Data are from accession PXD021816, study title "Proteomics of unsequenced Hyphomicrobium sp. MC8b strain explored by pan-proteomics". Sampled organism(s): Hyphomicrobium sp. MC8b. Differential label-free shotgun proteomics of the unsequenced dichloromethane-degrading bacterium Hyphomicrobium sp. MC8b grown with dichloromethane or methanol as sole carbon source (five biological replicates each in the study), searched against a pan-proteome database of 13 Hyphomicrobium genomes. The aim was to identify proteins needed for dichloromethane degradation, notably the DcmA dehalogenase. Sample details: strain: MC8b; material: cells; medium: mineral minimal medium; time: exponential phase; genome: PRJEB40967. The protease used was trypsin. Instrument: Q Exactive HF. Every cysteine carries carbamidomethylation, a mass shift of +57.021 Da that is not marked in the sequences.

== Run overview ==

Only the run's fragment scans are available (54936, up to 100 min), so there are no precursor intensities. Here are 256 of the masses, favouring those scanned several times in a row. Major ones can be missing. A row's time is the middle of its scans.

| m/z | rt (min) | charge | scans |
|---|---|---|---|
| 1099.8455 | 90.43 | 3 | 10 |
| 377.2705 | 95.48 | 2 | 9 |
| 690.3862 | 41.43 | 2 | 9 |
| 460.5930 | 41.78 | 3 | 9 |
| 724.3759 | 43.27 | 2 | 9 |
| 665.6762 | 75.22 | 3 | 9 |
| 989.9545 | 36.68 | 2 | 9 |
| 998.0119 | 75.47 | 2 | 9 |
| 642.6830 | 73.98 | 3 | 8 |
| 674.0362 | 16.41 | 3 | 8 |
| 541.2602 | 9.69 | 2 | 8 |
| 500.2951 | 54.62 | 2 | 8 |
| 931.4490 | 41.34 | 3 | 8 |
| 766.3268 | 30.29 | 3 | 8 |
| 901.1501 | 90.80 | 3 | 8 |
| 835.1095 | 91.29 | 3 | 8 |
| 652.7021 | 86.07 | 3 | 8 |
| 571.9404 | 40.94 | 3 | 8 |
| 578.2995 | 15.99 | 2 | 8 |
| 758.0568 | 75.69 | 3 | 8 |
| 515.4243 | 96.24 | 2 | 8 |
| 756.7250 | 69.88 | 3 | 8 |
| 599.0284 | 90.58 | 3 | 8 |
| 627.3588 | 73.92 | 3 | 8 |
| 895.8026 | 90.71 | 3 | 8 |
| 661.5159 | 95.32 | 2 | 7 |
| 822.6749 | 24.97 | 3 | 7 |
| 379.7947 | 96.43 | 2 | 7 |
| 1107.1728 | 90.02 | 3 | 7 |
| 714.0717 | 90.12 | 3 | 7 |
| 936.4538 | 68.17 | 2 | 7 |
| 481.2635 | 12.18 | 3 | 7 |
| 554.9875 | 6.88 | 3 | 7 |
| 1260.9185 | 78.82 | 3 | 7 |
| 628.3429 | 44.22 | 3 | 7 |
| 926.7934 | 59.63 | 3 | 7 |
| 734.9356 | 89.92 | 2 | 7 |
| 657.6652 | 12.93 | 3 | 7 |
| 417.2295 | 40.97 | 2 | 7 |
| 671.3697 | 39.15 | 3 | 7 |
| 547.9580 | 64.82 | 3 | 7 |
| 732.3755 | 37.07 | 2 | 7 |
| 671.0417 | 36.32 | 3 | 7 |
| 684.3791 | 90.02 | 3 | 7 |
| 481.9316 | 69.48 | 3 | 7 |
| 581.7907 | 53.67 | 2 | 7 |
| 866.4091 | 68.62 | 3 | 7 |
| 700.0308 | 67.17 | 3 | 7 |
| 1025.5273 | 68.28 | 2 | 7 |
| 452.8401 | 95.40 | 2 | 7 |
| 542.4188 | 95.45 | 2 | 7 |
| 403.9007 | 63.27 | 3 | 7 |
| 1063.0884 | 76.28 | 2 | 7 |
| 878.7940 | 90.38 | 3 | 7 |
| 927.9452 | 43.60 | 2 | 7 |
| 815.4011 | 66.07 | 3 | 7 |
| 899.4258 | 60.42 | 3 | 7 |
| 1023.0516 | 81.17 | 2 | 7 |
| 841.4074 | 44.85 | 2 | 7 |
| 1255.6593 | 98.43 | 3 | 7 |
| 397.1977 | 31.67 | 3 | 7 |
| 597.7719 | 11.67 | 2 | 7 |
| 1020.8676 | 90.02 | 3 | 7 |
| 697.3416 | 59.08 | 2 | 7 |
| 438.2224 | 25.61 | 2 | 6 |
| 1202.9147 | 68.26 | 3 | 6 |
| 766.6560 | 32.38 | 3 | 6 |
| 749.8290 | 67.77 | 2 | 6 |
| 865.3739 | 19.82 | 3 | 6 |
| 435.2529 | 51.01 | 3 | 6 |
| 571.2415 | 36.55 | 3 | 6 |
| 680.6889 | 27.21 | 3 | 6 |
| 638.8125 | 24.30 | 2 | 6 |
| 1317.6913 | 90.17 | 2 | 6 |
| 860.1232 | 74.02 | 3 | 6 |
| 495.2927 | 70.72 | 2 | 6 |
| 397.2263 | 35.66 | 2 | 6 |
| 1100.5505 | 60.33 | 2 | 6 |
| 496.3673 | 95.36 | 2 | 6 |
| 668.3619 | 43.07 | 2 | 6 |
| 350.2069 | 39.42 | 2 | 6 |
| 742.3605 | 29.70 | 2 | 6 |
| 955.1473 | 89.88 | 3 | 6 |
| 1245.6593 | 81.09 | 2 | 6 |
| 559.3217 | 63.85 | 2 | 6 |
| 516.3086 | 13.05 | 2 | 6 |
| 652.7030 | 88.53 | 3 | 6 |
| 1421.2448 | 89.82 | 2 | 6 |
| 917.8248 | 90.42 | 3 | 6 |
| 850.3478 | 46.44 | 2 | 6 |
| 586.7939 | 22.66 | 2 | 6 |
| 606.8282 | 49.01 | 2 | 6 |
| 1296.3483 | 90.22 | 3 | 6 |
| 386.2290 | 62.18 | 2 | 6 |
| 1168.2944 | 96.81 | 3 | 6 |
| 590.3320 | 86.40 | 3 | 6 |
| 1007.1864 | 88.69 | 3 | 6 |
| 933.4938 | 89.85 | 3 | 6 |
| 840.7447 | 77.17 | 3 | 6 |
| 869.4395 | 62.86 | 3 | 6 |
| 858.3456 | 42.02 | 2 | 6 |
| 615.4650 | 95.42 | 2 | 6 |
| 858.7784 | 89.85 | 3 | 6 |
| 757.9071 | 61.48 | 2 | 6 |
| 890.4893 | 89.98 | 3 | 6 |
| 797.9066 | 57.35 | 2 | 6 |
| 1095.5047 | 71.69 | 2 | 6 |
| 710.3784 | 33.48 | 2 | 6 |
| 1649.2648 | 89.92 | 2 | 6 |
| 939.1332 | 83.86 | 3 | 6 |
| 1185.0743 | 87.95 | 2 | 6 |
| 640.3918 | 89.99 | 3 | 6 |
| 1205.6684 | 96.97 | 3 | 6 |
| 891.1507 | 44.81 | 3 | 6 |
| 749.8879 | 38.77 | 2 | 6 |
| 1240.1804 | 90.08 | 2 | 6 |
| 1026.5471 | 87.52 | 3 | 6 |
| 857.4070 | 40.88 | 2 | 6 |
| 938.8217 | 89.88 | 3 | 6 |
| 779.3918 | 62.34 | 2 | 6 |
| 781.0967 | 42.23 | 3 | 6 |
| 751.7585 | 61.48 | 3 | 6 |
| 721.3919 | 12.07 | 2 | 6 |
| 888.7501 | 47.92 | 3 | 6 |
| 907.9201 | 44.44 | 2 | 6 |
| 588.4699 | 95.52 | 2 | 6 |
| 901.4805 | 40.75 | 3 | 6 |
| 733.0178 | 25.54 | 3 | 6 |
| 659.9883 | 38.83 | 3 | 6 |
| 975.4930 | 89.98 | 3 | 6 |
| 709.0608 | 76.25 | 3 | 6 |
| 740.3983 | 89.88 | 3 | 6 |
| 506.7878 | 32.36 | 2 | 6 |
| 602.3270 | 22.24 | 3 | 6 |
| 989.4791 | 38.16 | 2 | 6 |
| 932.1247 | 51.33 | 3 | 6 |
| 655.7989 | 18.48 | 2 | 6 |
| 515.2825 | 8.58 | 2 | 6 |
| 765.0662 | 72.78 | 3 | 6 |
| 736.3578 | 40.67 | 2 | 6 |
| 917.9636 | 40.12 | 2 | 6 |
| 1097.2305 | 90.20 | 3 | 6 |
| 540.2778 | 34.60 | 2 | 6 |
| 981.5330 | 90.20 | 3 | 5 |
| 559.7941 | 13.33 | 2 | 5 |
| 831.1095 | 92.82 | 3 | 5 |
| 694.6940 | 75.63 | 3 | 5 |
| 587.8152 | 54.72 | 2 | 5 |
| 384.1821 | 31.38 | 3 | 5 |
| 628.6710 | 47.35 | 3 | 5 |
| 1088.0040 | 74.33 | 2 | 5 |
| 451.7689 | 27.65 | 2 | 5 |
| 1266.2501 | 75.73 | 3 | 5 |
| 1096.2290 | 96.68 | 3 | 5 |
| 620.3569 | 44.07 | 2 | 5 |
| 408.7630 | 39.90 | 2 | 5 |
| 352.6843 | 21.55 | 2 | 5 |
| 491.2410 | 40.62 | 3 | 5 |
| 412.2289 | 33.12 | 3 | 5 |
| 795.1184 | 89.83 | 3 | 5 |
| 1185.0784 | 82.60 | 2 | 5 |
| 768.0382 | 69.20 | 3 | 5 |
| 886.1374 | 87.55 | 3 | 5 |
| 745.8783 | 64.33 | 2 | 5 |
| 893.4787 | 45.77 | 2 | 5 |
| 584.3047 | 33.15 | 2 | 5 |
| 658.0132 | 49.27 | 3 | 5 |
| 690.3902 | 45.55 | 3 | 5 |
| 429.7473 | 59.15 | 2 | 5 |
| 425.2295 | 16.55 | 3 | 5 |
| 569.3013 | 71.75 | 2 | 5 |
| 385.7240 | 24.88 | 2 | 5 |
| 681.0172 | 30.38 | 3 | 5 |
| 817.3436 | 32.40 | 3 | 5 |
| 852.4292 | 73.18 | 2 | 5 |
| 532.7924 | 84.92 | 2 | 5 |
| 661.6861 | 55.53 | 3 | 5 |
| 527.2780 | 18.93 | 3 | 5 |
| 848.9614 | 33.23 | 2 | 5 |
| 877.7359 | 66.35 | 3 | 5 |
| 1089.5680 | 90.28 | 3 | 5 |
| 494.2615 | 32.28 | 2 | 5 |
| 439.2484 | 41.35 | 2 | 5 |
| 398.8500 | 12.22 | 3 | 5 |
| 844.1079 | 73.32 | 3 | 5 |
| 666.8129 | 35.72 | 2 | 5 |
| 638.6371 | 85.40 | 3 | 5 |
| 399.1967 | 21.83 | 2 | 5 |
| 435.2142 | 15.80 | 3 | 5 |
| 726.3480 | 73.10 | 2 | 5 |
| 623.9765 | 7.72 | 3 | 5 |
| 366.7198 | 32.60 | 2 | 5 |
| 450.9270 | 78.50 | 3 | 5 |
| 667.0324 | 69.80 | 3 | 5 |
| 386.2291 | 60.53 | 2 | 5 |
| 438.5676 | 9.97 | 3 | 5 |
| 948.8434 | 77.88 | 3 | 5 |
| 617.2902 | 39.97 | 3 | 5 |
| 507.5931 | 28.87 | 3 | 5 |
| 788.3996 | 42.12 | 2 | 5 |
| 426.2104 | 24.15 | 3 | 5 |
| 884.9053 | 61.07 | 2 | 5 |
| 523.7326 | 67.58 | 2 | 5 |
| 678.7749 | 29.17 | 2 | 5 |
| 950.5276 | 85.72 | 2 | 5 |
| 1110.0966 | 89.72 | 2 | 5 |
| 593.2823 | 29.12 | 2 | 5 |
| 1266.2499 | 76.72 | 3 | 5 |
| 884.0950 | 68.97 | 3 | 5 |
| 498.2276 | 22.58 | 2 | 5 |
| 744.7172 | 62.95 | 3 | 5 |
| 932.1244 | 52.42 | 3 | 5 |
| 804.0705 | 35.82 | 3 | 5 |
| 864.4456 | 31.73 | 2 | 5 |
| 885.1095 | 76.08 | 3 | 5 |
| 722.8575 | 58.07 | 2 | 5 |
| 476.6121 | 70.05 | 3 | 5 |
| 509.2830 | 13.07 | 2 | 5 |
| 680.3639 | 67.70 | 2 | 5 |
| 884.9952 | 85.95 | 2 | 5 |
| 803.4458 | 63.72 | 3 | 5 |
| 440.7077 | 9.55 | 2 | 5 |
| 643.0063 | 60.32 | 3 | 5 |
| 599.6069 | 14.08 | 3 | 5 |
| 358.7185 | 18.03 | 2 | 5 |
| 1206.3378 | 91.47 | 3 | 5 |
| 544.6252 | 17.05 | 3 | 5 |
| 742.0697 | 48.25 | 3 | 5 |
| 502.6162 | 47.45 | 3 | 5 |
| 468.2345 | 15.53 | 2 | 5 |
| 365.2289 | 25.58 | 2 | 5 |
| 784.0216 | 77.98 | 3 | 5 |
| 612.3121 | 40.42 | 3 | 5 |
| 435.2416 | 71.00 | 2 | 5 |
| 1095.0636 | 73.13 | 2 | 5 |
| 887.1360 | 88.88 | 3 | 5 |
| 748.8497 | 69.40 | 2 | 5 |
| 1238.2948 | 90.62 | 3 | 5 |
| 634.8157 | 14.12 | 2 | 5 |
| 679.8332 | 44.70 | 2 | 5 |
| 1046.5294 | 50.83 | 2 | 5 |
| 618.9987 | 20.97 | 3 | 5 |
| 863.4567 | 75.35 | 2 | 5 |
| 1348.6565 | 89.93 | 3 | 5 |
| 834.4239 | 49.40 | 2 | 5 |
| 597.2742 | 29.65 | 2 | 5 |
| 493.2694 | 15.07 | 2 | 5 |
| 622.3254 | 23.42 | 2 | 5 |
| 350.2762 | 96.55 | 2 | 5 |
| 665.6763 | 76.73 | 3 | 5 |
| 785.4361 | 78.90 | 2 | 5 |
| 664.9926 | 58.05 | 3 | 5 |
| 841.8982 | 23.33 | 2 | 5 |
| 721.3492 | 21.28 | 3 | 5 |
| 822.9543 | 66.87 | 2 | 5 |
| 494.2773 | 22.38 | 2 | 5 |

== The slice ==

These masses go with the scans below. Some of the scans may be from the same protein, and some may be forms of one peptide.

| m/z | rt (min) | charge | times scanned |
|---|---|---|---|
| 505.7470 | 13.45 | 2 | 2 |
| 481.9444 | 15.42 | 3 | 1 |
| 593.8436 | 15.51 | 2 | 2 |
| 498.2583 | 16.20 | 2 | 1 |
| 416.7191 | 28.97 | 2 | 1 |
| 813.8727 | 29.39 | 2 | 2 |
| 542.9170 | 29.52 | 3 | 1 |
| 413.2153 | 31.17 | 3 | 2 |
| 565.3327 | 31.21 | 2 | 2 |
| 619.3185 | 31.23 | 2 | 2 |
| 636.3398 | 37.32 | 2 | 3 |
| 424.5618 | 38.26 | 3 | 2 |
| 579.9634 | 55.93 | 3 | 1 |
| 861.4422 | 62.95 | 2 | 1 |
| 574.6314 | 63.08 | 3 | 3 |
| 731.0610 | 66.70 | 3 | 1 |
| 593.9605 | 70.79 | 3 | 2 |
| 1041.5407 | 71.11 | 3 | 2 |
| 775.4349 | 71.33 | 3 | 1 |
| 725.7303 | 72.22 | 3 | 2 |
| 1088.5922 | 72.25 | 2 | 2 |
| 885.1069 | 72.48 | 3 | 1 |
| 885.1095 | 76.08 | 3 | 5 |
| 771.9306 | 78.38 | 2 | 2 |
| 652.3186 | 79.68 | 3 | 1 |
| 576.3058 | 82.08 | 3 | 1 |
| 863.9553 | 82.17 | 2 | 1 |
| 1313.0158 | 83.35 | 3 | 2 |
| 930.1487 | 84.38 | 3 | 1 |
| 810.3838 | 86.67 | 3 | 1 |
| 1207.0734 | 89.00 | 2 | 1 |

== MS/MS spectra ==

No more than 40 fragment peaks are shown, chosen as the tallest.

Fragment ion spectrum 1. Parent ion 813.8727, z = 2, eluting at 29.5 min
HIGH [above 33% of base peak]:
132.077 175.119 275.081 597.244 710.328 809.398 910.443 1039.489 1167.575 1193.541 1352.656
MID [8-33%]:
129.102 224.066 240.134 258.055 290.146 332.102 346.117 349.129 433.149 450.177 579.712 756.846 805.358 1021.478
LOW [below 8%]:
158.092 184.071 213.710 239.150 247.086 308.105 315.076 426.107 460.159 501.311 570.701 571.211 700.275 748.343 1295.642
Top hit: NCGQKETVIFCDR
Match confidence: high, 99%
Fragment assignments:
- 1039.489: y8
- 910.443: y7
- 175.119: y1
- 275.081: b2
- 1167.575: y9
- 597.244: y4
- 710.328: y5
- 1352.656: y11
- 809.398: y6
- 332.102: b3
- 1021.478: y8-H2O
- 450.177: y3
- 756.846: y12^2
- 805.358: p-NH3^2
- 346.117: int CGQ
- 258.055: b2-NH3
- 290.146: y2
- 433.149: y3-NH3
- 158.092: y1-NH3
- 700.275: b6-NH3
- 460.159: b4
- 315.076: b3-NH3
- 1295.642: y10
- 308.105: int FC
- 748.343: y12-NH3^2
- 247.086: a2

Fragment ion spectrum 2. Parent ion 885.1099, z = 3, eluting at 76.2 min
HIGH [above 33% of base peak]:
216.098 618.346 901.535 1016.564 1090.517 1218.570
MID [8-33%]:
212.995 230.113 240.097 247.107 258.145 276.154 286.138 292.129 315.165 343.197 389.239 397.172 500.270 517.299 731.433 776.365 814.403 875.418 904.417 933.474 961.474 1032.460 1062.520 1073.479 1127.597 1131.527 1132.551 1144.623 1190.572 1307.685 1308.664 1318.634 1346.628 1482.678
Top hit: TNVEVRDFEQQYQDGLITQLEK
Match confidence: high, 99%
Fragment assignments:
- 216.098: b2
- 1090.517: b9
- 618.346: y5
- 901.535: y8
- 1218.570: b10
- 1016.564: y9
- 731.433: y6
- 1346.628: b11
- 1127.597: y10-NH3
- 389.239: y3
- 230.113: int TQ
- 1144.623: y10
- 1318.634: a11
- 500.270: y4-NH3
- 315.165: b3
- 343.197: int ITQ
- 1307.685: y11
- 258.145: y2-H2O
- 517.299: y4
- 961.474: b8
- 1062.520: a9
- 276.154: y2
- 814.403: b7
- 292.129: int QY
- 1073.479: b9-NH3
- 933.474: a8
- 286.138: int DGL

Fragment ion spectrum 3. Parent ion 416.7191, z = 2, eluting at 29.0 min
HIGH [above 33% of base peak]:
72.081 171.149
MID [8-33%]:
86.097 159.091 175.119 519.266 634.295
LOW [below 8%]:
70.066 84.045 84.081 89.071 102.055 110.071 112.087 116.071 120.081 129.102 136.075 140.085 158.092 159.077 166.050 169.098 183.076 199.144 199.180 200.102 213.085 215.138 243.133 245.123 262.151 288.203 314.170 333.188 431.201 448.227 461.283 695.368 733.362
Top hit: VVDAWSR
Match confidence: high, 99%
Fragment assignments:
- 72.081: Imm-V
- 171.149: a2
- 159.091: Imm-W
- 634.295: y5
- 519.266: y4
- 175.119: y1
- 245.123: y2-NH3
- 199.144: b2
- 158.092: y1-NH3
- 448.227: y3
- 262.151: y2
- 431.201: y3-NH3
- 314.170: b3
- 112.087: Imm-R-NH3
- 733.362: y6

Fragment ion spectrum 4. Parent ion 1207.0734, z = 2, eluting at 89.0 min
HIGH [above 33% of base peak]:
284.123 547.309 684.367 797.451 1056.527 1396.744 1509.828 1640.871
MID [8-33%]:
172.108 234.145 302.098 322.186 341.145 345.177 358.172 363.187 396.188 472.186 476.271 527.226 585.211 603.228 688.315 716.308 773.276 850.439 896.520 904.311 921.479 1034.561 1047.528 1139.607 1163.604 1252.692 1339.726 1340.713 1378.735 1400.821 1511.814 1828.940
Top hit: DGEPGEGMMLGSINEVLHALESK
Match confidence: high, 99%
Fragment assignments:
- 1396.744: y13
- 684.367: y6
- 284.123: int GEP
- 1509.828: y14
- 1056.527: y20^2
- 547.309: y5
- 797.451: y7
- 1640.871: y15
- 1139.607: y10
- 341.145: int GEPG
- 472.186: int PGEGM
- 1339.726: y12
- 476.271: y4
- 603.228: int PGEGMM
- 234.145: y2
- 1828.940: y17
- 773.276: b8
- 1252.692: y11
- 345.177: y3-H2O
- 585.211: b6
- 896.520: y8
- 904.311: b9
- 322.186: int LHA
- 363.187: y3
- 1378.735: y13-H2O
- 302.098: b3
- 1047.528: y20-H2O^2

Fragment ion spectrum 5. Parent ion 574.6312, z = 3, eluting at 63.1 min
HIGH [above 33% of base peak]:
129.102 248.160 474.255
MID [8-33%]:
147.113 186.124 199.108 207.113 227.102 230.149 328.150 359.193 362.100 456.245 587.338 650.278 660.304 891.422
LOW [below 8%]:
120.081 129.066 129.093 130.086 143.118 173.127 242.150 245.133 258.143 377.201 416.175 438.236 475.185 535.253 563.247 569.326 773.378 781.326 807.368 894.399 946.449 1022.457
Top hit: AGISFGKDDMLIPETK
Match confidence: high, 99%
Fragment assignments:
- 474.255: y4
- 248.160: y2
- 129.102: y1-H2O
- 227.102: int PE
- 328.150: int PET
- 186.124: int GK
- 199.108: int PE-CO
- 230.149: y2-H2O
- 359.193: y3-H2O
- 147.113: y1
- 362.100: int DDM
- 891.422: b9
- 587.338: y5
- 456.245: y4-H2O
- 120.081: Imm-F
- 129.066: b2
- 475.185: int DDML
- 416.175: int GKDD
- 130.086: y1-NH3
- 377.201: y3
- 245.133: int ML
- 242.150: b3
- 1022.457: b10
- 258.143: int GIS
- 569.326: y5-H2O

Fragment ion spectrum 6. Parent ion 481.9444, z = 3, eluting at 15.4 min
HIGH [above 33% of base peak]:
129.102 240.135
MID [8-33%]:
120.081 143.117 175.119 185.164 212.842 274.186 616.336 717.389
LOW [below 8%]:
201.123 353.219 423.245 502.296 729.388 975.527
Top hit: EKIVEKTNVEVR
Match confidence: high, 99%
Fragment assignments:
- 240.135: b2-H2O
- 175.119: y1
- 717.389: y6
- 274.186: y2
- 616.336: y5
- 502.296: y4
- 423.245: y7^2
- 353.219: b3-H2O

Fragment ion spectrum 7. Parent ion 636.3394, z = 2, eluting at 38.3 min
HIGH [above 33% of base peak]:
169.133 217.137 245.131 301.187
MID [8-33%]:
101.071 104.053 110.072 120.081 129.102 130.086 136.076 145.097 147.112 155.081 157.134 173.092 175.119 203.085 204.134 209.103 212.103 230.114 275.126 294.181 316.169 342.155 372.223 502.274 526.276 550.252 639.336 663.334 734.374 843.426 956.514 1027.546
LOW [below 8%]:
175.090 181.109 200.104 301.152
Top hit: IMALGFHHAFK
Match confidence: high, 99%
Fragment assignments:
- 217.137: a2
- 245.131: b2
- 129.102: y1-H2O
- 147.112: y1
- 316.169: b3
- 843.426: y7
- 502.274: y4
- 110.072: Imm-H
- 1027.546: y9
- 209.103: int HA
- 130.086: y1-NH3
- 294.181: y2
- 275.126: int HH
- 120.081: Imm-F
- 639.336: y5
- 203.085: int MA
- 956.514: y8
- 104.053: Imm-M
- 342.155: int GFH
- 175.090: int MA-CO
- 181.109: int HA-CO

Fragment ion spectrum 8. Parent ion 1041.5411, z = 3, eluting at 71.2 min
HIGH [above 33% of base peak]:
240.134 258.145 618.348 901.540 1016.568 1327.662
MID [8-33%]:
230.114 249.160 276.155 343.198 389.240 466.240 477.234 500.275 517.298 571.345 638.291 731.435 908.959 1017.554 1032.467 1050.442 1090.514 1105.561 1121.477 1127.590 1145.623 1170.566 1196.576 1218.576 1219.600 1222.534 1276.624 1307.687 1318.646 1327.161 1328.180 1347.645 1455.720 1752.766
Compared with scan 2, this peptide measures about 469.29 Da heavier. The peaks in common include scan 2's y2, y3, y4, y5, y6, y8, y9 and y11.
Top hit: IVEKTNVEVRDFEQQYQDGLITQLEK
Match confidence: high, 99%
Fragment assignments:
- 618.348: y5
- 901.540: y8
- 258.145: y2-H2O
- 1327.662: y22^2 13C
- 1016.568: y9
- 389.240: y3
- 731.435: y6
- 230.114: int TQ
- 1307.687: y11
- 1327.161: y22^2
- 500.275: y4-NH3
- 517.298: y4
- 276.155: y2
- 1127.590: y10-NH3
- 1276.624: y21^2
- 1105.561: y18^2
- 343.198: b6^2
- 571.345: b5
- 1318.646: y22-NH3^2
- 1219.600: y20^2
- 1196.576: b20^2
- 1455.720: y24^2

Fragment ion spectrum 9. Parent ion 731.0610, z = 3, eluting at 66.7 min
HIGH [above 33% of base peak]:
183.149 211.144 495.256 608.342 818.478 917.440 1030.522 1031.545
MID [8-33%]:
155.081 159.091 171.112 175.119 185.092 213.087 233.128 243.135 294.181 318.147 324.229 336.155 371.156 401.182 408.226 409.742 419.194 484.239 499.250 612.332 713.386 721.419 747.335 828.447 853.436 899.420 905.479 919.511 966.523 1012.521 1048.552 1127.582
Top hit: GLM(ox)TKPSGEIIETPIISNFK
Match confidence: high, 99%
Fragment assignments:
- 818.478: y7
- 608.342: y5
- 917.440: b9
- 183.149: int PI-CO
- 495.256: y4
- 1030.522: b10
- 211.144: int PI
- 1031.545: y9-NH3
- 919.511: y8
- 171.112: b2
- 318.147: b3
- 243.135: int EI
- 294.181: y2
- 371.156: int PSGE
- 966.523: b10-CH4SO
- 409.742: y7^2
- 484.239: int PSGEI
- 721.419: y6
- 853.436: b9-CH4SO
- 401.182: b4-H2O
- 1048.552: y9
- 185.092: int PS
- 408.226: y3
- 324.229: int PII
- 899.420: b9-H2O
- 1012.521: b10-H2O
- 419.194: b4

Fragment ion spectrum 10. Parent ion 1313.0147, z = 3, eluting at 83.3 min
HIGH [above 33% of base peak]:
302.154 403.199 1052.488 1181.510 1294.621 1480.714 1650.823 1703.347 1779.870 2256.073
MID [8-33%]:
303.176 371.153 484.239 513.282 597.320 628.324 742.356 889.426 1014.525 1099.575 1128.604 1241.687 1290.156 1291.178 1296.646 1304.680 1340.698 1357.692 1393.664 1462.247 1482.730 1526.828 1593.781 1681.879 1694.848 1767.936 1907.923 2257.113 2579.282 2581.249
Top hit: GLMTKPSGEIIETPIISNFKEGLSVLEYFNSTHGAR as its M+1 isotope
Match confidence: high, 99%
Fragment assignments:
- 1480.714: y13
- 1294.621: y11
- 1650.823: y15
- 1703.347: y31^2
- 1052.488: y9
- 1779.870: y16
- 1181.510: y10
- 403.199: b4
- 302.154: b3
- 2256.073: y20
- 889.426: y8
- 1694.848: y31-NH3^2
- 1357.692: b13
- 1393.664: y12
- 484.239: int PSGEI
- 2579.282: y23
- 371.153: int PSGE
- 1290.156: y23^2
- 1767.936: b17
- 1907.923: y17
- 1340.698: y24^2
- 597.320: int PSGEII
- 1593.781: y14
- 628.324: y6
- 303.176: y3
- 513.282: b5-H2O
- 1014.525: b10
- 742.356: y7

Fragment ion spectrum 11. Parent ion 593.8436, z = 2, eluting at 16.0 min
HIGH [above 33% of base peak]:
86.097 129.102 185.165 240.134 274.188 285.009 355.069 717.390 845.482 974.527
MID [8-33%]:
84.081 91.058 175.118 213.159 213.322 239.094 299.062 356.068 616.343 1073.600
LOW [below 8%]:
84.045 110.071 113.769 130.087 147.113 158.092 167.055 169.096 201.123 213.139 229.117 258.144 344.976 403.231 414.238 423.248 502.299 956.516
Relative to scan 6, the neutral mass is about 257.14 Da lighter. Recurring here: scan 6's y1, y2, y4, y5, y6 and y7^2.
Top hit: IVEKTNVEVR
Match confidence: high, 99%
Fragment assignments:
- 86.097: Imm-L/I
- 185.165: a2
- 974.527: y8
- 717.390: y6
- 845.482: y7
- 274.188: y2
- 240.134: int EK-H2O
- 84.081: Imm-K-NH3
- 175.118: y1
- 616.343: y5
- 213.159: b2
- 1073.600: y9
- 956.516: y8-H2O
- 502.299: y4
- 423.248: y7^2
- 403.231: y3
- 158.092: y1-NH3
- 201.123: int VE-CO
- 258.144: int EK
- 414.238: y7-H2O^2
- 229.117: int VE
- 84.045: Imm-E-H2O

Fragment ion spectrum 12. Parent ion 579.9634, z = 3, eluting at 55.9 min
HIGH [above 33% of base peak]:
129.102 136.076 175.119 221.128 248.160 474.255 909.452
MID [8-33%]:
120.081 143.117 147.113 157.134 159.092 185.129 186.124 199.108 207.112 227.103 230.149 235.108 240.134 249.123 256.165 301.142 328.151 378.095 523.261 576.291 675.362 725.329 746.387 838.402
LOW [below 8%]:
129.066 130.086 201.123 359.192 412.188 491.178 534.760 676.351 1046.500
Compared with scan 5, the neutral mass is about 16.00 Da heavier. The peaks in common include that scan's b2, y1, y2 and y4.
Top hit: AGISFGKDDM(ox)LIPETK
Match confidence: fairly high, 90%
Fragment assignments:
- 129.102: y1-H2O
- 474.255: y4
- 248.160: y2
- 120.081: Imm-F
- 328.151: int PET
- 147.113: y1
- 230.149: y2-H2O
- 378.095: int DDM(ox)
- 130.086: y1-NH3
- 491.178: int DDM(ox)L
- 359.192: y3-H2O
- 129.066: b2

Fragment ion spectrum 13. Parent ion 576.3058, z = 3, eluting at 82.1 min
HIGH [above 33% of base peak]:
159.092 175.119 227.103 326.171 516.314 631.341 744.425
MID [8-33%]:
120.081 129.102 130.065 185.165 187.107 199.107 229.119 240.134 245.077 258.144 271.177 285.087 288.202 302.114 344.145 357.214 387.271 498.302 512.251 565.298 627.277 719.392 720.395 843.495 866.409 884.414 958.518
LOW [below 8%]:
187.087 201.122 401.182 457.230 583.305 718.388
Top hit: EKPEVWDVLDEVIR
Match confidence: high, 99%
Fragment assignments:
- 631.341: y5
- 744.425: y6
- 516.314: y4
- 227.103: int PE
- 159.092: Imm-W
- 175.119: y1
- 326.171: int PEV
- 627.277: int PEVWD
- 387.271: y3
- 245.077: int DE
- 240.134: b2-H2O
- 271.177: y2-NH3
- 884.414: b7
- 565.298: b5-H2O
- 843.495: y7
- 958.518: y8
- 288.202: y2
- 229.119: int EV
- 302.114: int WD
- 866.409: b7-H2O
- 344.145: int DEV
- 199.107: int PE-CO
- 258.144: b2
- 498.302: y4-H2O
- 512.251: int PEVW
- 201.122: int EV-CO
- 457.230: int VLDE
- 583.305: b5
- 401.182: int VWD

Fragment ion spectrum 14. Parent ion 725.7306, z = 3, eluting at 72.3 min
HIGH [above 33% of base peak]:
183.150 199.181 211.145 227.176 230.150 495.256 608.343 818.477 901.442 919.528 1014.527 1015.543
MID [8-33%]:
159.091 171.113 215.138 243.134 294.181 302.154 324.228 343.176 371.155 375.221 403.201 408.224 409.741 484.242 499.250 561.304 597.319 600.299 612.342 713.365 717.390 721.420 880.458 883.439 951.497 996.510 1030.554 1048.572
Against scan 9, this peptide measures about 15.99 Da lighter. Recurring here: that scan's y3, y4, y5, y6, y7, y7^2, y8 and y9. Shifted by that mass: scan 9's b3 to 302.154, b4 to 403.201, b9 to 901.442, b10 to 1014.527.
Top hit: GLMTKPSGEIIETPIISNFK
Match confidence: high, 99%
Fragment assignments:
- 818.477: y7
- 495.256: y4
- 199.181: int II-CO
- 1014.527: b10
- 608.343: y5
- 901.442: b9
- 183.150: int PI-CO
- 211.145: int PI
- 227.176: int II
- 919.528: y8
- 230.150: int TK
- 371.155: int PSGE
- 484.242: int PSGEI
- 294.181: y2
- 1048.572: y9
- 409.741: y7^2
- 721.420: y6
- 403.201: b4
- 499.250: b10-NH3^2
- 171.113: b2
- 408.224: y3
- 243.134: int EI
- 883.439: b9-H2O
- 215.138: int EI-CO
- 1030.554: y9-H2O
- 324.228: int PII
- 302.154: b3
- 996.510: b10-H2O

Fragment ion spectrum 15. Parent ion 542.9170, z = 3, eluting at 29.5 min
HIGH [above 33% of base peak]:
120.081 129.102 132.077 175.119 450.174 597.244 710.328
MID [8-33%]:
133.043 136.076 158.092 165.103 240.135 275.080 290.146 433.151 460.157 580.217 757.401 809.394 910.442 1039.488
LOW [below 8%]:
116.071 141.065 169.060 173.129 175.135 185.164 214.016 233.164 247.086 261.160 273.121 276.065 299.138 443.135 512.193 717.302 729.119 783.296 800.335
Same neutral mass as scan 1, at another charge and at about the same time. Shared peaks include that scan's y1, y2, y3, y4, y5, y6, y7 and y8.
Top hit: NCGQKETVIFCDR
Match confidence: high, 99%
Fragment assignments:
- 597.244: y4
- 175.119: y1
- 710.328: y5
- 120.081: Imm-F
- 450.174: y3
- 275.080: b2
- 910.442: y7
- 433.151: y3-NH3
- 809.394: y6
- 133.043: Imm-C(cam)
- 580.217: y4-NH3
- 290.146: y2
- 1039.488: y8
- 158.092: y1-NH3
- 460.157: b4
- 233.164: int IF-CO
- 273.121: y2-NH3
- 276.065: int CD
- 247.086: a2
- 800.335: b7-H2O
- 443.135: b4-NH3
- 717.302: b6
- 261.160: int IF

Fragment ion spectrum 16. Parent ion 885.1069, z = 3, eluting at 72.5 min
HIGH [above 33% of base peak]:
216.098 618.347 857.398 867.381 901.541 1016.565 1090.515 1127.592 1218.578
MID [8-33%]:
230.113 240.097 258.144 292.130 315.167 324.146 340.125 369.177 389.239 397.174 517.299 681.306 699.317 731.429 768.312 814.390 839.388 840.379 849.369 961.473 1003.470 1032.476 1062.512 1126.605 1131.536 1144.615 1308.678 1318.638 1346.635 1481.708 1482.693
The same precursor as scan 2, but 4 min earlier. Shared peaks include that scan's b11, y3, y4, y5, y6, y8, y9 and y10.
Top hit: TNVEVRDFEQQYQDGLITQLEK
Match confidence: high, 99%
Fragment assignments:
- 216.098: b2
- 1016.565: y9
- 1090.515: b9
- 618.347: y5
- 1218.578: b10
- 1127.592: y10-NH3
- 901.541: y8
- 1346.635: b11
- 258.144: y2-H2O
- 230.113: int TQ
- 389.239: y3
- 1318.638: a11
- 731.429: y6
- 961.473: b8
- 315.167: b3
- 517.299: y4
- 1144.615: y10
- 1126.605: y10-H2O
- 292.130: int QY

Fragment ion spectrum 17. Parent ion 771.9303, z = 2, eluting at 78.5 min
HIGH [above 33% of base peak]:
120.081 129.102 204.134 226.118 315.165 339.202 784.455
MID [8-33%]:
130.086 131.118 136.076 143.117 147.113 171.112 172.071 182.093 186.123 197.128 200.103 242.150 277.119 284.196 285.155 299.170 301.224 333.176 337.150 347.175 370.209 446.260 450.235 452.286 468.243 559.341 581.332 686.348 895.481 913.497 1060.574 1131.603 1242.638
Top hit: LGIQAFEPQLIEGK
Match confidence: high, 99%
Fragment assignments:
- 784.455: y7
- 226.118: int PQ
- 339.202: int PQL
- 120.081: Imm-F
- 315.165: y3-H2O
- 129.102: y1-H2O
- 204.134: y2
- 446.260: y4
- 333.176: y3
- 242.150: int IQ
- 1131.603: y10
- 1060.574: y9
- 299.170: int GIQ
- 143.117: a2
- 559.341: y5
- 452.286: int PQLI
- 581.332: int PQLIE
- 171.112: b2
- 913.497: y8
- 370.209: int GIQA
- 895.481: y8-H2O
- 284.196: b3
- 1242.638: y11-NH3
- 147.113: y1
- 200.103: int QA
- 277.119: int FE
- 468.243: int EPQL
- 186.123: y2-H2O
- 130.086: y1-NH3

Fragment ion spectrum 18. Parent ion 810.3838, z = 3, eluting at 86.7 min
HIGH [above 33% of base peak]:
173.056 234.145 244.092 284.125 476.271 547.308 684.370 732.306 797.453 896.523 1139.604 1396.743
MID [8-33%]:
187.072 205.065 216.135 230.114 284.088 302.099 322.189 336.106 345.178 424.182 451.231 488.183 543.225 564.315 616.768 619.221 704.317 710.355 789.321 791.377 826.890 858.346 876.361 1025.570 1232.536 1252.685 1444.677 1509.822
Against scan 4, the neutral mass is about 16.00 Da heavier. Recurring here: that scan's y5, y6, y7, y8, y10, y11, y13 and y14.
Top hit: DGEPGEGM(ox)MLGSINEVLHALESK
Match confidence: low, 50%
Other contenders: DGEPGEGMM(ox)LGSINEVLHALESK [low, 45%]
Fragment assignments for the leading candidate:
- 684.370: y6
- 797.453: y7
- 234.145: y2
- 547.308: y5
- 1396.743: y13
- 1139.604: y10
- 173.056: b2
- 284.125: int GEP
- 896.523: y8
- 476.271: y4
- 244.092: int NE
- 187.072: int GE
- 322.189: int LHA
- 619.221: int PGEGM(ox)M
- 345.178: y3-H2O
- 451.231: int HALE
- 302.099: b3
- 488.183: int PGEGM(ox)
- 336.106: int GM(ox)M
- 1509.822: y14
- 1025.570: y9
- 205.065: int GM(ox)
- 1252.685: y11
- 284.088: b3-H2O
- 216.135: y2-H2O

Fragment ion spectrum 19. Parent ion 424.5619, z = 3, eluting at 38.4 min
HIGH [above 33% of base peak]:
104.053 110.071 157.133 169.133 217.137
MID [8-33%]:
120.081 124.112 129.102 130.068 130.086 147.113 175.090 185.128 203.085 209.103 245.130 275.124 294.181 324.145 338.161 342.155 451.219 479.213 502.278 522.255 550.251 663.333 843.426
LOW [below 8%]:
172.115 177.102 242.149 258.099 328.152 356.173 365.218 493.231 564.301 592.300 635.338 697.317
The same neutral mass as scan 7, in a different charge state and at about the same time. The peaks in common include scan 7's b2, y1, y2, y4 and y7.
Top hit: IMALGFHHAFK
Match confidence: high, 99%
Fragment assignments:
- 217.137: a2
- 110.071: Imm-H
- 104.053: Imm-M
- 129.102: y1-H2O
- 120.081: Imm-F
- 130.086: y1-NH3
- 147.113: y1
- 502.278: y4
- 342.155: int GFH
- 843.426: y7
- 294.181: y2
- 479.213: int GFHH
- 245.130: b2
- 242.149: int ALG
- 493.231: int FHHA
- 365.218: y3
- 356.173: int HAF

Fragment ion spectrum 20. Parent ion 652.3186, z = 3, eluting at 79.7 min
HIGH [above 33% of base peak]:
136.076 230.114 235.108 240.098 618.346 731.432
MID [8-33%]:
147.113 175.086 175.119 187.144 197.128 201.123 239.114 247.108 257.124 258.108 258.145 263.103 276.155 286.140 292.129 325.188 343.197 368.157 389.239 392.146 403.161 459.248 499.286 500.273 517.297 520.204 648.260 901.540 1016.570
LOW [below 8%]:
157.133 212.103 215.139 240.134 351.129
Compared with scan 16, the neutral mass is about 698.36 Da lighter. The peaks in common include that scan's y3, y4, y5, y6, y8 and y9. Moved by the same mass: scan 16's b8 to 263.103 (b2 here), b9 to 392.146 (b3 here), b10 to 520.204 (b4 here), b11 to 648.260 (b5 here).
Top hit: DFEQQYQDGLITQLEK
Match confidence: high, 99%
Fragment assignments:
- 235.108: a2
- 618.346: y5
- 136.076: Imm-Y
- 731.432: y6
- 240.098: int EQ-H2O
- 230.114: int TQ
- 389.239: y3
- 263.103: b2
- 343.197: int ITQ
- 258.145: y2-H2O
- 147.113: y1
- 1016.570: y9
- 258.108: int EQ
- 276.155: y2
- 325.188: int ITQ-H2O
- 392.146: b3
- 257.124: int QQ
- 500.273: y4-NH3
- 901.540: y8
- 648.260: b5
- 517.297: y4
- 292.129: int QY
- 286.140: int DGL
- 197.128: int IT-H2O
- 520.204: b4
- 499.286: y4-H2O
- 187.144: int IT-CO
- 212.103: int TQ-H2O
- 215.139: int IT

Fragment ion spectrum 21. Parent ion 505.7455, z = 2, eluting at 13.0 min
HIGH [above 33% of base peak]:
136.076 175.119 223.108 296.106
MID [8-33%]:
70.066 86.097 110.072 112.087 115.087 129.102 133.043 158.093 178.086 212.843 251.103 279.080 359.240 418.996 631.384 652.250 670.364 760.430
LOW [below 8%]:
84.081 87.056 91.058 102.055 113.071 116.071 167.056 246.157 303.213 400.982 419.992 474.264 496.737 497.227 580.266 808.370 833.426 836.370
Top hit: CYGRDLAR
Match confidence: high, 99%
Fragment assignments:
- 175.119: y1
- 296.106: a2
- 136.076: Imm-Y
- 133.043: a1
- 670.364: y6-NH3
- 359.240: y3
- 652.250: b5
- 112.087: Imm-R-NH3
- 158.093: y1-NH3
- 86.097: Imm-L/I
- 246.157: y2
- 474.264: y4
- 833.426: y7-NH3
- 497.227: p-NH3^2
- 496.737: p-H2O^2
- 836.370: b7

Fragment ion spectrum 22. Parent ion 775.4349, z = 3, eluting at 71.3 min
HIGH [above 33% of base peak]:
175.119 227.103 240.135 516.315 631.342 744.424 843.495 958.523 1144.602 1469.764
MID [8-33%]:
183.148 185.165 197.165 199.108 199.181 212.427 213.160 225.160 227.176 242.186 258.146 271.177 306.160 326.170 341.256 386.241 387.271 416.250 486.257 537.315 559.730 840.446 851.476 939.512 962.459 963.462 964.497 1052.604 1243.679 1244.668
Relative to scan 13, this peptide measures about 597.39 Da heavier. Shared peaks include scan 13's y1, y3, y4, y5, y6, y7 and y8.
Top hit: KLVEKEKPEVWDVLDEVIR
Match confidence: high, 99%
Fragment assignments:
- 958.523: y8
- 1144.602: y9
- 1469.764: y12
- 843.495: y7
- 516.315: y4
- 744.424: y6
- 175.119: y1
- 631.342: y5
- 240.135: int EK-H2O
- 227.103: int PE
- 1243.679: y10
- 326.170: int PEV
- 185.165: int LV-CO
- 387.271: y3
- 199.108: int PE-CO
- 486.257: int VEKE
- 271.177: y2-NH3
- 386.241: int KEK
- 258.146: int EK
- 225.160: b2-NH3
- 242.186: b2
- 213.160: int LV
- 341.256: b3

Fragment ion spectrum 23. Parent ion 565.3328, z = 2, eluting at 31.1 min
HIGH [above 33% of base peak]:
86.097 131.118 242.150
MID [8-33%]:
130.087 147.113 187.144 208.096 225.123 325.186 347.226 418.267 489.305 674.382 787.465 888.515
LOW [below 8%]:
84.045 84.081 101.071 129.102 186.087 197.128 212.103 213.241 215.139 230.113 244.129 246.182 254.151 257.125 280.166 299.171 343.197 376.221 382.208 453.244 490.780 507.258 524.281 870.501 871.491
Top hit: LQTLGQAATVK
Match confidence: high, 99%
Fragment assignments:
- 86.097: Imm-L/I
- 242.150: b2
- 674.382: y7
- 888.515: y9
- 225.123: b2-NH3
- 325.186: b3-H2O
- 489.305: y5
- 347.226: y3
- 147.113: y1
- 787.465: y8
- 130.087: y1-NH3
- 187.144: int TL-CO
- 418.267: y4
- 299.171: int LGQ
- 246.182: y2
- 343.197: b3
- 101.071: Imm-Q
- 129.102: y1-H2O
- 186.087: int GQ
- 84.045: Imm-Q-NH3
- 215.139: int TL
- 212.103: int QT-H2O
- 84.081: Imm-K-NH3
- 244.129: int AAT
- 257.125: int GQA
- 230.113: int QT
- 197.128: int TL-H2O
- 871.491: y9-NH3
- 870.501: y9-H2O

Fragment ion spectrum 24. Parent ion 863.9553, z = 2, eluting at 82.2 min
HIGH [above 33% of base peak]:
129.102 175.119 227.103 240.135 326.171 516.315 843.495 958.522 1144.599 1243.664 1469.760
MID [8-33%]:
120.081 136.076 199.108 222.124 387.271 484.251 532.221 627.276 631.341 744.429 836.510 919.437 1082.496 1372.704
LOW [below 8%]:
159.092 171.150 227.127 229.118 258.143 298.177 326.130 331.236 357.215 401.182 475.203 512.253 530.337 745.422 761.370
The same neutral mass as scan 13, in a different charge state and at about the same time. The peaks in common include scan 13's b2, y1, y3, y4, y5, y6, y7 and y8.
Top hit: EKPEVWDVLDEVIR
Match confidence: high, 99%
Fragment assignments:
- 1144.599: y9
- 227.103: int PE
- 1469.760: y12
- 958.522: y8
- 843.495: y7
- 1243.664: y10
- 326.171: int PEV
- 175.119: y1
- 516.315: y4
- 240.135: b2-H2O
- 199.108: int PE-CO
- 744.429: y6
- 1372.704: y11
- 631.341: y5
- 387.271: y3
- 627.276: int PEVWD
- 401.182: int VWD
- 159.092: Imm-W
- 229.118: int EV
- 258.143: b2
- 512.253: int PEVW

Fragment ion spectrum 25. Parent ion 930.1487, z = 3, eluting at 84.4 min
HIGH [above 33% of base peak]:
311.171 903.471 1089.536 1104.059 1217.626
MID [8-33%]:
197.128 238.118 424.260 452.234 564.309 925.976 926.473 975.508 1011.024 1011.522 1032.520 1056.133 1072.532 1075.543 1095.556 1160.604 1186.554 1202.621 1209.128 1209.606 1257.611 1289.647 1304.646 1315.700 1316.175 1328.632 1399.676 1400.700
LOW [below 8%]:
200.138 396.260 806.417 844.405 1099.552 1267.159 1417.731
Top hit: no reliable match

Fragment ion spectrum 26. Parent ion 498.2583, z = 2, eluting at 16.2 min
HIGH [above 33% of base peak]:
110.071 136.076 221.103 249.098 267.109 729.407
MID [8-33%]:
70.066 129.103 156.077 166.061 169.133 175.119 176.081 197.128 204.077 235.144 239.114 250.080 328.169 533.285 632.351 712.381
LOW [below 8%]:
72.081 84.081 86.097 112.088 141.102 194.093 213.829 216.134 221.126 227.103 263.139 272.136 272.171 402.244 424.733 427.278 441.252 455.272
Top hit: EHPVMLNR
Match confidence: high, 99%
Fragment assignments:
- 729.407: y6
- 249.098: b2-H2O
- 267.109: b2
- 110.071: Imm-H
- 70.066: Imm-P
- 175.119: y1
- 533.285: y4
- 197.128: int PV
- 169.133: int PV-CO
- 328.169: int PVM
- 632.351: y5
- 239.114: a2
- 712.381: y6-NH3
- 272.136: y2-NH3
- 72.081: Imm-V
- 112.088: Imm-R-NH3
- 86.097: Imm-L/I
- 402.244: y3
- 441.252: int PVML

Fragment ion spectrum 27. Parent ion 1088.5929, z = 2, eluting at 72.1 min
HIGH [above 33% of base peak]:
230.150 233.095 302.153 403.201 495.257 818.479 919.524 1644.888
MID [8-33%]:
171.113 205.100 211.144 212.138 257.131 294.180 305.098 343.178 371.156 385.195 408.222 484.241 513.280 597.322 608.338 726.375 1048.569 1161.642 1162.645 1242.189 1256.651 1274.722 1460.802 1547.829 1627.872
Top hit: GLMTKPSGEIIETPIISNFK as its M+1 isotope
Match confidence: high, 99%
Fragment assignments:
- 230.150: int TK
- 818.479: y7
- 1644.888: y15
- 495.257: y4
- 403.201: b4
- 233.095: int MT
- 302.153: b3
- 919.524: y8
- 608.338: y5
- 484.241: int PSGEI
- 371.156: int PSGE
- 294.180: y2
- 171.113: b2
- 211.144: int PI
- 1460.802: y13
- 1048.569: y9
- 408.222: y3
- 597.322: int PSGEII
- 1162.645: y10 13C
- 1627.872: y15-NH3
- 1547.829: y14
- 1161.642: y10
- 513.280: b5-H2O
- 1274.722: y11
- 385.195: b4-H2O
- 205.100: int MT-CO
- 1256.651: b12
- 212.138: int TK-H2O

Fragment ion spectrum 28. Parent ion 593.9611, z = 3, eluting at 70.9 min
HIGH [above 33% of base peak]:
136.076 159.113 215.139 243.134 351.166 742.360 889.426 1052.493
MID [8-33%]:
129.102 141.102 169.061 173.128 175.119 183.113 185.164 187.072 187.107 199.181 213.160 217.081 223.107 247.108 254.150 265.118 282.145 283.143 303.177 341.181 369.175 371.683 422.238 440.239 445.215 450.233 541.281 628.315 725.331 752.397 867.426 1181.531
Top hit: EGLSVLEYFNSTHGAR
Match confidence: high, 99%
Fragment assignments:
- 136.076: Imm-Y
- 889.426: y8
- 742.360: y7
- 1052.493: y9
- 243.134: int LE
- 159.113: int SV-CO
- 215.139: int LE-CO
- 187.072: b2
- 303.177: y3
- 440.239: y4
- 628.315: y6
- 1181.531: y10
- 369.175: b4-H2O
- 169.061: b2-H2O
- 175.119: y1
- 541.281: y5
- 725.331: y7-NH3
- 187.107: int SV
- 282.145: b3-H2O
- 185.164: int VL-CO
- 213.160: int VL
- 445.215: y8^2
- 371.683: y7^2

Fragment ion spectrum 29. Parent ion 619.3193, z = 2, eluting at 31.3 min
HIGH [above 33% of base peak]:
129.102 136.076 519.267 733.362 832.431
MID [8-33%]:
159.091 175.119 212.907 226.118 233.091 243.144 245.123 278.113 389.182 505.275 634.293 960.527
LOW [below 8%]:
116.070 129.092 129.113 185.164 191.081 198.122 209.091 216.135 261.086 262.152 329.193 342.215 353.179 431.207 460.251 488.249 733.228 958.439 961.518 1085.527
Against scan 3, this peptide measures about 405.20 Da heavier. The peaks in common include that scan's y1, y2, y4, y5 and y6.
Top hit: YNKVVDAWSR
Match confidence: high, 99%
Fragment assignments:
- 733.362: y6
- 832.431: y7
- 136.076: Imm-Y
- 519.267: y4
- 634.293: y5
- 175.119: y1
- 960.527: y8
- 159.091: Imm-W
- 505.275: b4
- 389.182: b3-NH3
- 243.144: int NK
- 278.113: b2
- 245.123: y2-NH3
- 488.249: b4-NH3
- 129.113: Imm-R
- 262.152: y2
- 342.215: int NKV
- 261.086: b2-NH3
- 431.207: y3-NH3

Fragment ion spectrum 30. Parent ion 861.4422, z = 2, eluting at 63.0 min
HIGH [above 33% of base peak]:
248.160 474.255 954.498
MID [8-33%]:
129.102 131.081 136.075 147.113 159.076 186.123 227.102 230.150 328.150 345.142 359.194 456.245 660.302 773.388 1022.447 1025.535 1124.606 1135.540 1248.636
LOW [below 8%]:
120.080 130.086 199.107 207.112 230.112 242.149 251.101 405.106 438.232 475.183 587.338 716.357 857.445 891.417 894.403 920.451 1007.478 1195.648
The same neutral mass as scan 5, in a different charge state and at about the same time. Recurring here: scan 5's b3, b9, b10, y1, y2, y4 and y5.
Top hit: AGISFGKDDMLIPETK
Match confidence: fairly high, 90%
Fragment assignments:
- 474.255: y4
- 248.160: y2
- 129.102: y1-H2O
- 227.102: int PE
- 328.150: int PET
- 230.150: y2-H2O
- 1135.540: b11
- 359.194: y3-H2O
- 147.113: y1
- 1022.447: b10
- 1248.636: b12
- 186.123: int GK
- 456.245: y4-H2O
- 475.183: int DDML
- 120.080: Imm-F
- 199.107: int PE-CO
- 130.086: y1-NH3
- 587.338: y5
- 242.149: b3
- 891.417: b9
Probably co-isolated: SAADYVFLDCEDAVAPPEKEQAR, 3+, precursor 861.07. Ions: b2 159.076, b3 230.112, b4 345.142, y7 857.445, y8 954.498, y9 1025.535, y10 1124.606, y11 1195.648

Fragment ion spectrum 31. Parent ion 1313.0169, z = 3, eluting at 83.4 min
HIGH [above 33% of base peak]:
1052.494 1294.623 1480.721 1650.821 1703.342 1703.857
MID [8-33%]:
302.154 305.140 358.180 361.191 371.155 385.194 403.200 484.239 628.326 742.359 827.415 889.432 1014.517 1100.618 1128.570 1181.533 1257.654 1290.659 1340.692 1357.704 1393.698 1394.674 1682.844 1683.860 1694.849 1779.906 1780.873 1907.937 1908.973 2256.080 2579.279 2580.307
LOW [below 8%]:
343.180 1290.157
Top hit: GLMTKPSGEIIETPIISNFKEGLSVLEYFNSTHGAR as its M+1 isotope
Match confidence: fairly high, 85%
Other contenders: GLMTKPSGEIIETPIISN(deam)FKEGLSVLEYFNSTHGAR [very low, 5%]
Fragment assignments for the leading candidate:
- 1703.857: y31^2 13C
- 1480.721: y13
- 1294.623: y11
- 1650.821: y15
- 1703.342: y31^2
- 1052.494: y9
- 403.200: b4
- 1181.533: y10
- 1357.704: b13
- 1393.698: y12
- 484.239: int PSGEI
- 889.432: y8
- 1694.849: y31-NH3^2
- 302.154: b3
- 371.155: int PSGE
- 1290.659: y23^2 13C
- 1340.692: y24^2
- 742.359: y7
- 628.326: y6
- 1128.570: y20^2
- 2256.080: y20
- 2579.279: y23
- 1907.937: y17
- 1014.517: b10
- 361.191: int MTK
- 385.194: b4-H2O
- 343.180: int MTK-H2O
- 1290.157: y23^2

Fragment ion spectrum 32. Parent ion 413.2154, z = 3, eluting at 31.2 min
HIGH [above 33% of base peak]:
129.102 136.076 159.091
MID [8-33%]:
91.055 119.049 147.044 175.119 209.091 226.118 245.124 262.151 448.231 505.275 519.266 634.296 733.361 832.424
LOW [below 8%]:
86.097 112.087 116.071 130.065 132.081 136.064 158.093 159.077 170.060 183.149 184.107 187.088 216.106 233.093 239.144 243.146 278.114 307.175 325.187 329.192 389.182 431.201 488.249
The same neutral mass as scan 29, in a different charge state and at about the same time. The peaks in common include scan 29's b2, b4, y1, y2, y4, y5, y6 and y7.
Top hit: YNKVVDAWSR
Match confidence: high, 99%
Fragment assignments:
- 136.076: Imm-Y
- 159.091: Imm-W
- 519.266: y4
- 262.151: y2
- 175.119: y1
- 448.231: y3
- 634.296: y5
- 733.361: y6
- 832.424: y7
- 505.275: b4
- 245.124: y2-NH3
- 158.093: y1-NH3
- 216.106: y3-NH3^2
- 243.146: int NK
- 389.182: b3-NH3
- 112.087: Imm-R-NH3
- 488.249: b4-NH3
- 278.114: b2
- 431.201: y3-NH3

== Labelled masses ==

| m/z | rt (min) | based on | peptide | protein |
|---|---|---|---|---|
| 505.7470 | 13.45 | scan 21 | CYGRDLAR | rpoC |
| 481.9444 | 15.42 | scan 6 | EKIVEKTNVEVR | rpoC |
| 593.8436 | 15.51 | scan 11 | IVEKTNVEVR | rpoC |
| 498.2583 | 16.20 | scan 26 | EHPVMLNR | rpoC |
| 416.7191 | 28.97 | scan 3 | VVDAWSR | rpoC |
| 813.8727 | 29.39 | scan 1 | NCGQKETVIFCDR | rpoC |
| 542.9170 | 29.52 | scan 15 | NCGQKETVIFCDR | rpoC |
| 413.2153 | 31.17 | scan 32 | YNKVVDAWSR | rpoC |
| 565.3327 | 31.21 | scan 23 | LQTLGQAATVK | rpoC |
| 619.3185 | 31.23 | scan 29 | YNKVVDAWSR | rpoC |
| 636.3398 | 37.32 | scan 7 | IMALGFHHAFK | rpoC |
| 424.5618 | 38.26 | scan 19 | IMALGFHHAFK | rpoC |
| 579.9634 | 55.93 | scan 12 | AGISFGKDDM(ox)LIPETK | rpoC |
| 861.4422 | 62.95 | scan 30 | AGISFGKDDMLIPETK | rpoC |
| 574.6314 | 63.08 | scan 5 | AGISFGKDDMLIPETK | rpoC |
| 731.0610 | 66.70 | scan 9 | GLM(ox)TKPSGEIIETPIISNFK | rpoC |
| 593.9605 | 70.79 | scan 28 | EGLSVLEYFNSTHGAR | rpoC |
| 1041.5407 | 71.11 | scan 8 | IVEKTNVEVRDFEQQYQDGLITQLEK | rpoC |
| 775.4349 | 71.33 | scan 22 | KLVEKEKPEVWDVLDEVIR | rpoC |
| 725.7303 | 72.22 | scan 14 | GLMTKPSGEIIETPIISNFK | rpoC |
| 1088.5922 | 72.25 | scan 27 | GLMTKPSGEIIETPIISNFK as its M+1 isotope | rpoC |
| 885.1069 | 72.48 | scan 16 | TNVEVRDFEQQYQDGLITQLEK | rpoC |
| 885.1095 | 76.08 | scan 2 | TNVEVRDFEQQYQDGLITQLEK | rpoC |
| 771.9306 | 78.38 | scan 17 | LGIQAFEPQLIEGK | rpoC |
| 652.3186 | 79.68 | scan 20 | DFEQQYQDGLITQLEK | rpoC |
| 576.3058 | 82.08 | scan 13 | EKPEVWDVLDEVIR | rpoC |
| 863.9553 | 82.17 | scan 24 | EKPEVWDVLDEVIR | rpoC |
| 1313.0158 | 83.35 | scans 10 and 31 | GLMTKPSGEIIETPIISNFKEGLSVLEYFNSTHGAR as its M+1 isotope | rpoC |
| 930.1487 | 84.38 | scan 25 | unknown | - |
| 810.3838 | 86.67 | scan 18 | DGEPGEGM(ox)MLGSINEVLHALESK (site uncertain) | rpoC |
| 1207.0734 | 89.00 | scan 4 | DGEPGEGMMLGSINEVLHALESK | rpoC |

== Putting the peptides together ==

- Scans 1, 2, 3, 4, 5, 6, 7, 8, 9, 10, 11, 12, 13, 14, 15, 16, 17, 18, 19, 20, 21, 22, 23, 24, 26, 27, 28, 29, 30, 31 and 32: 20 peptides of DNA-directed RNA polymerase subunit beta' (rpoC, A0A1I7ND08, Hyphomicrobium facile). These scans cover residues 386-396, 400-426, 433-446, 519-541, 610-687, 741-776 and 894-901 of its 1406 residues.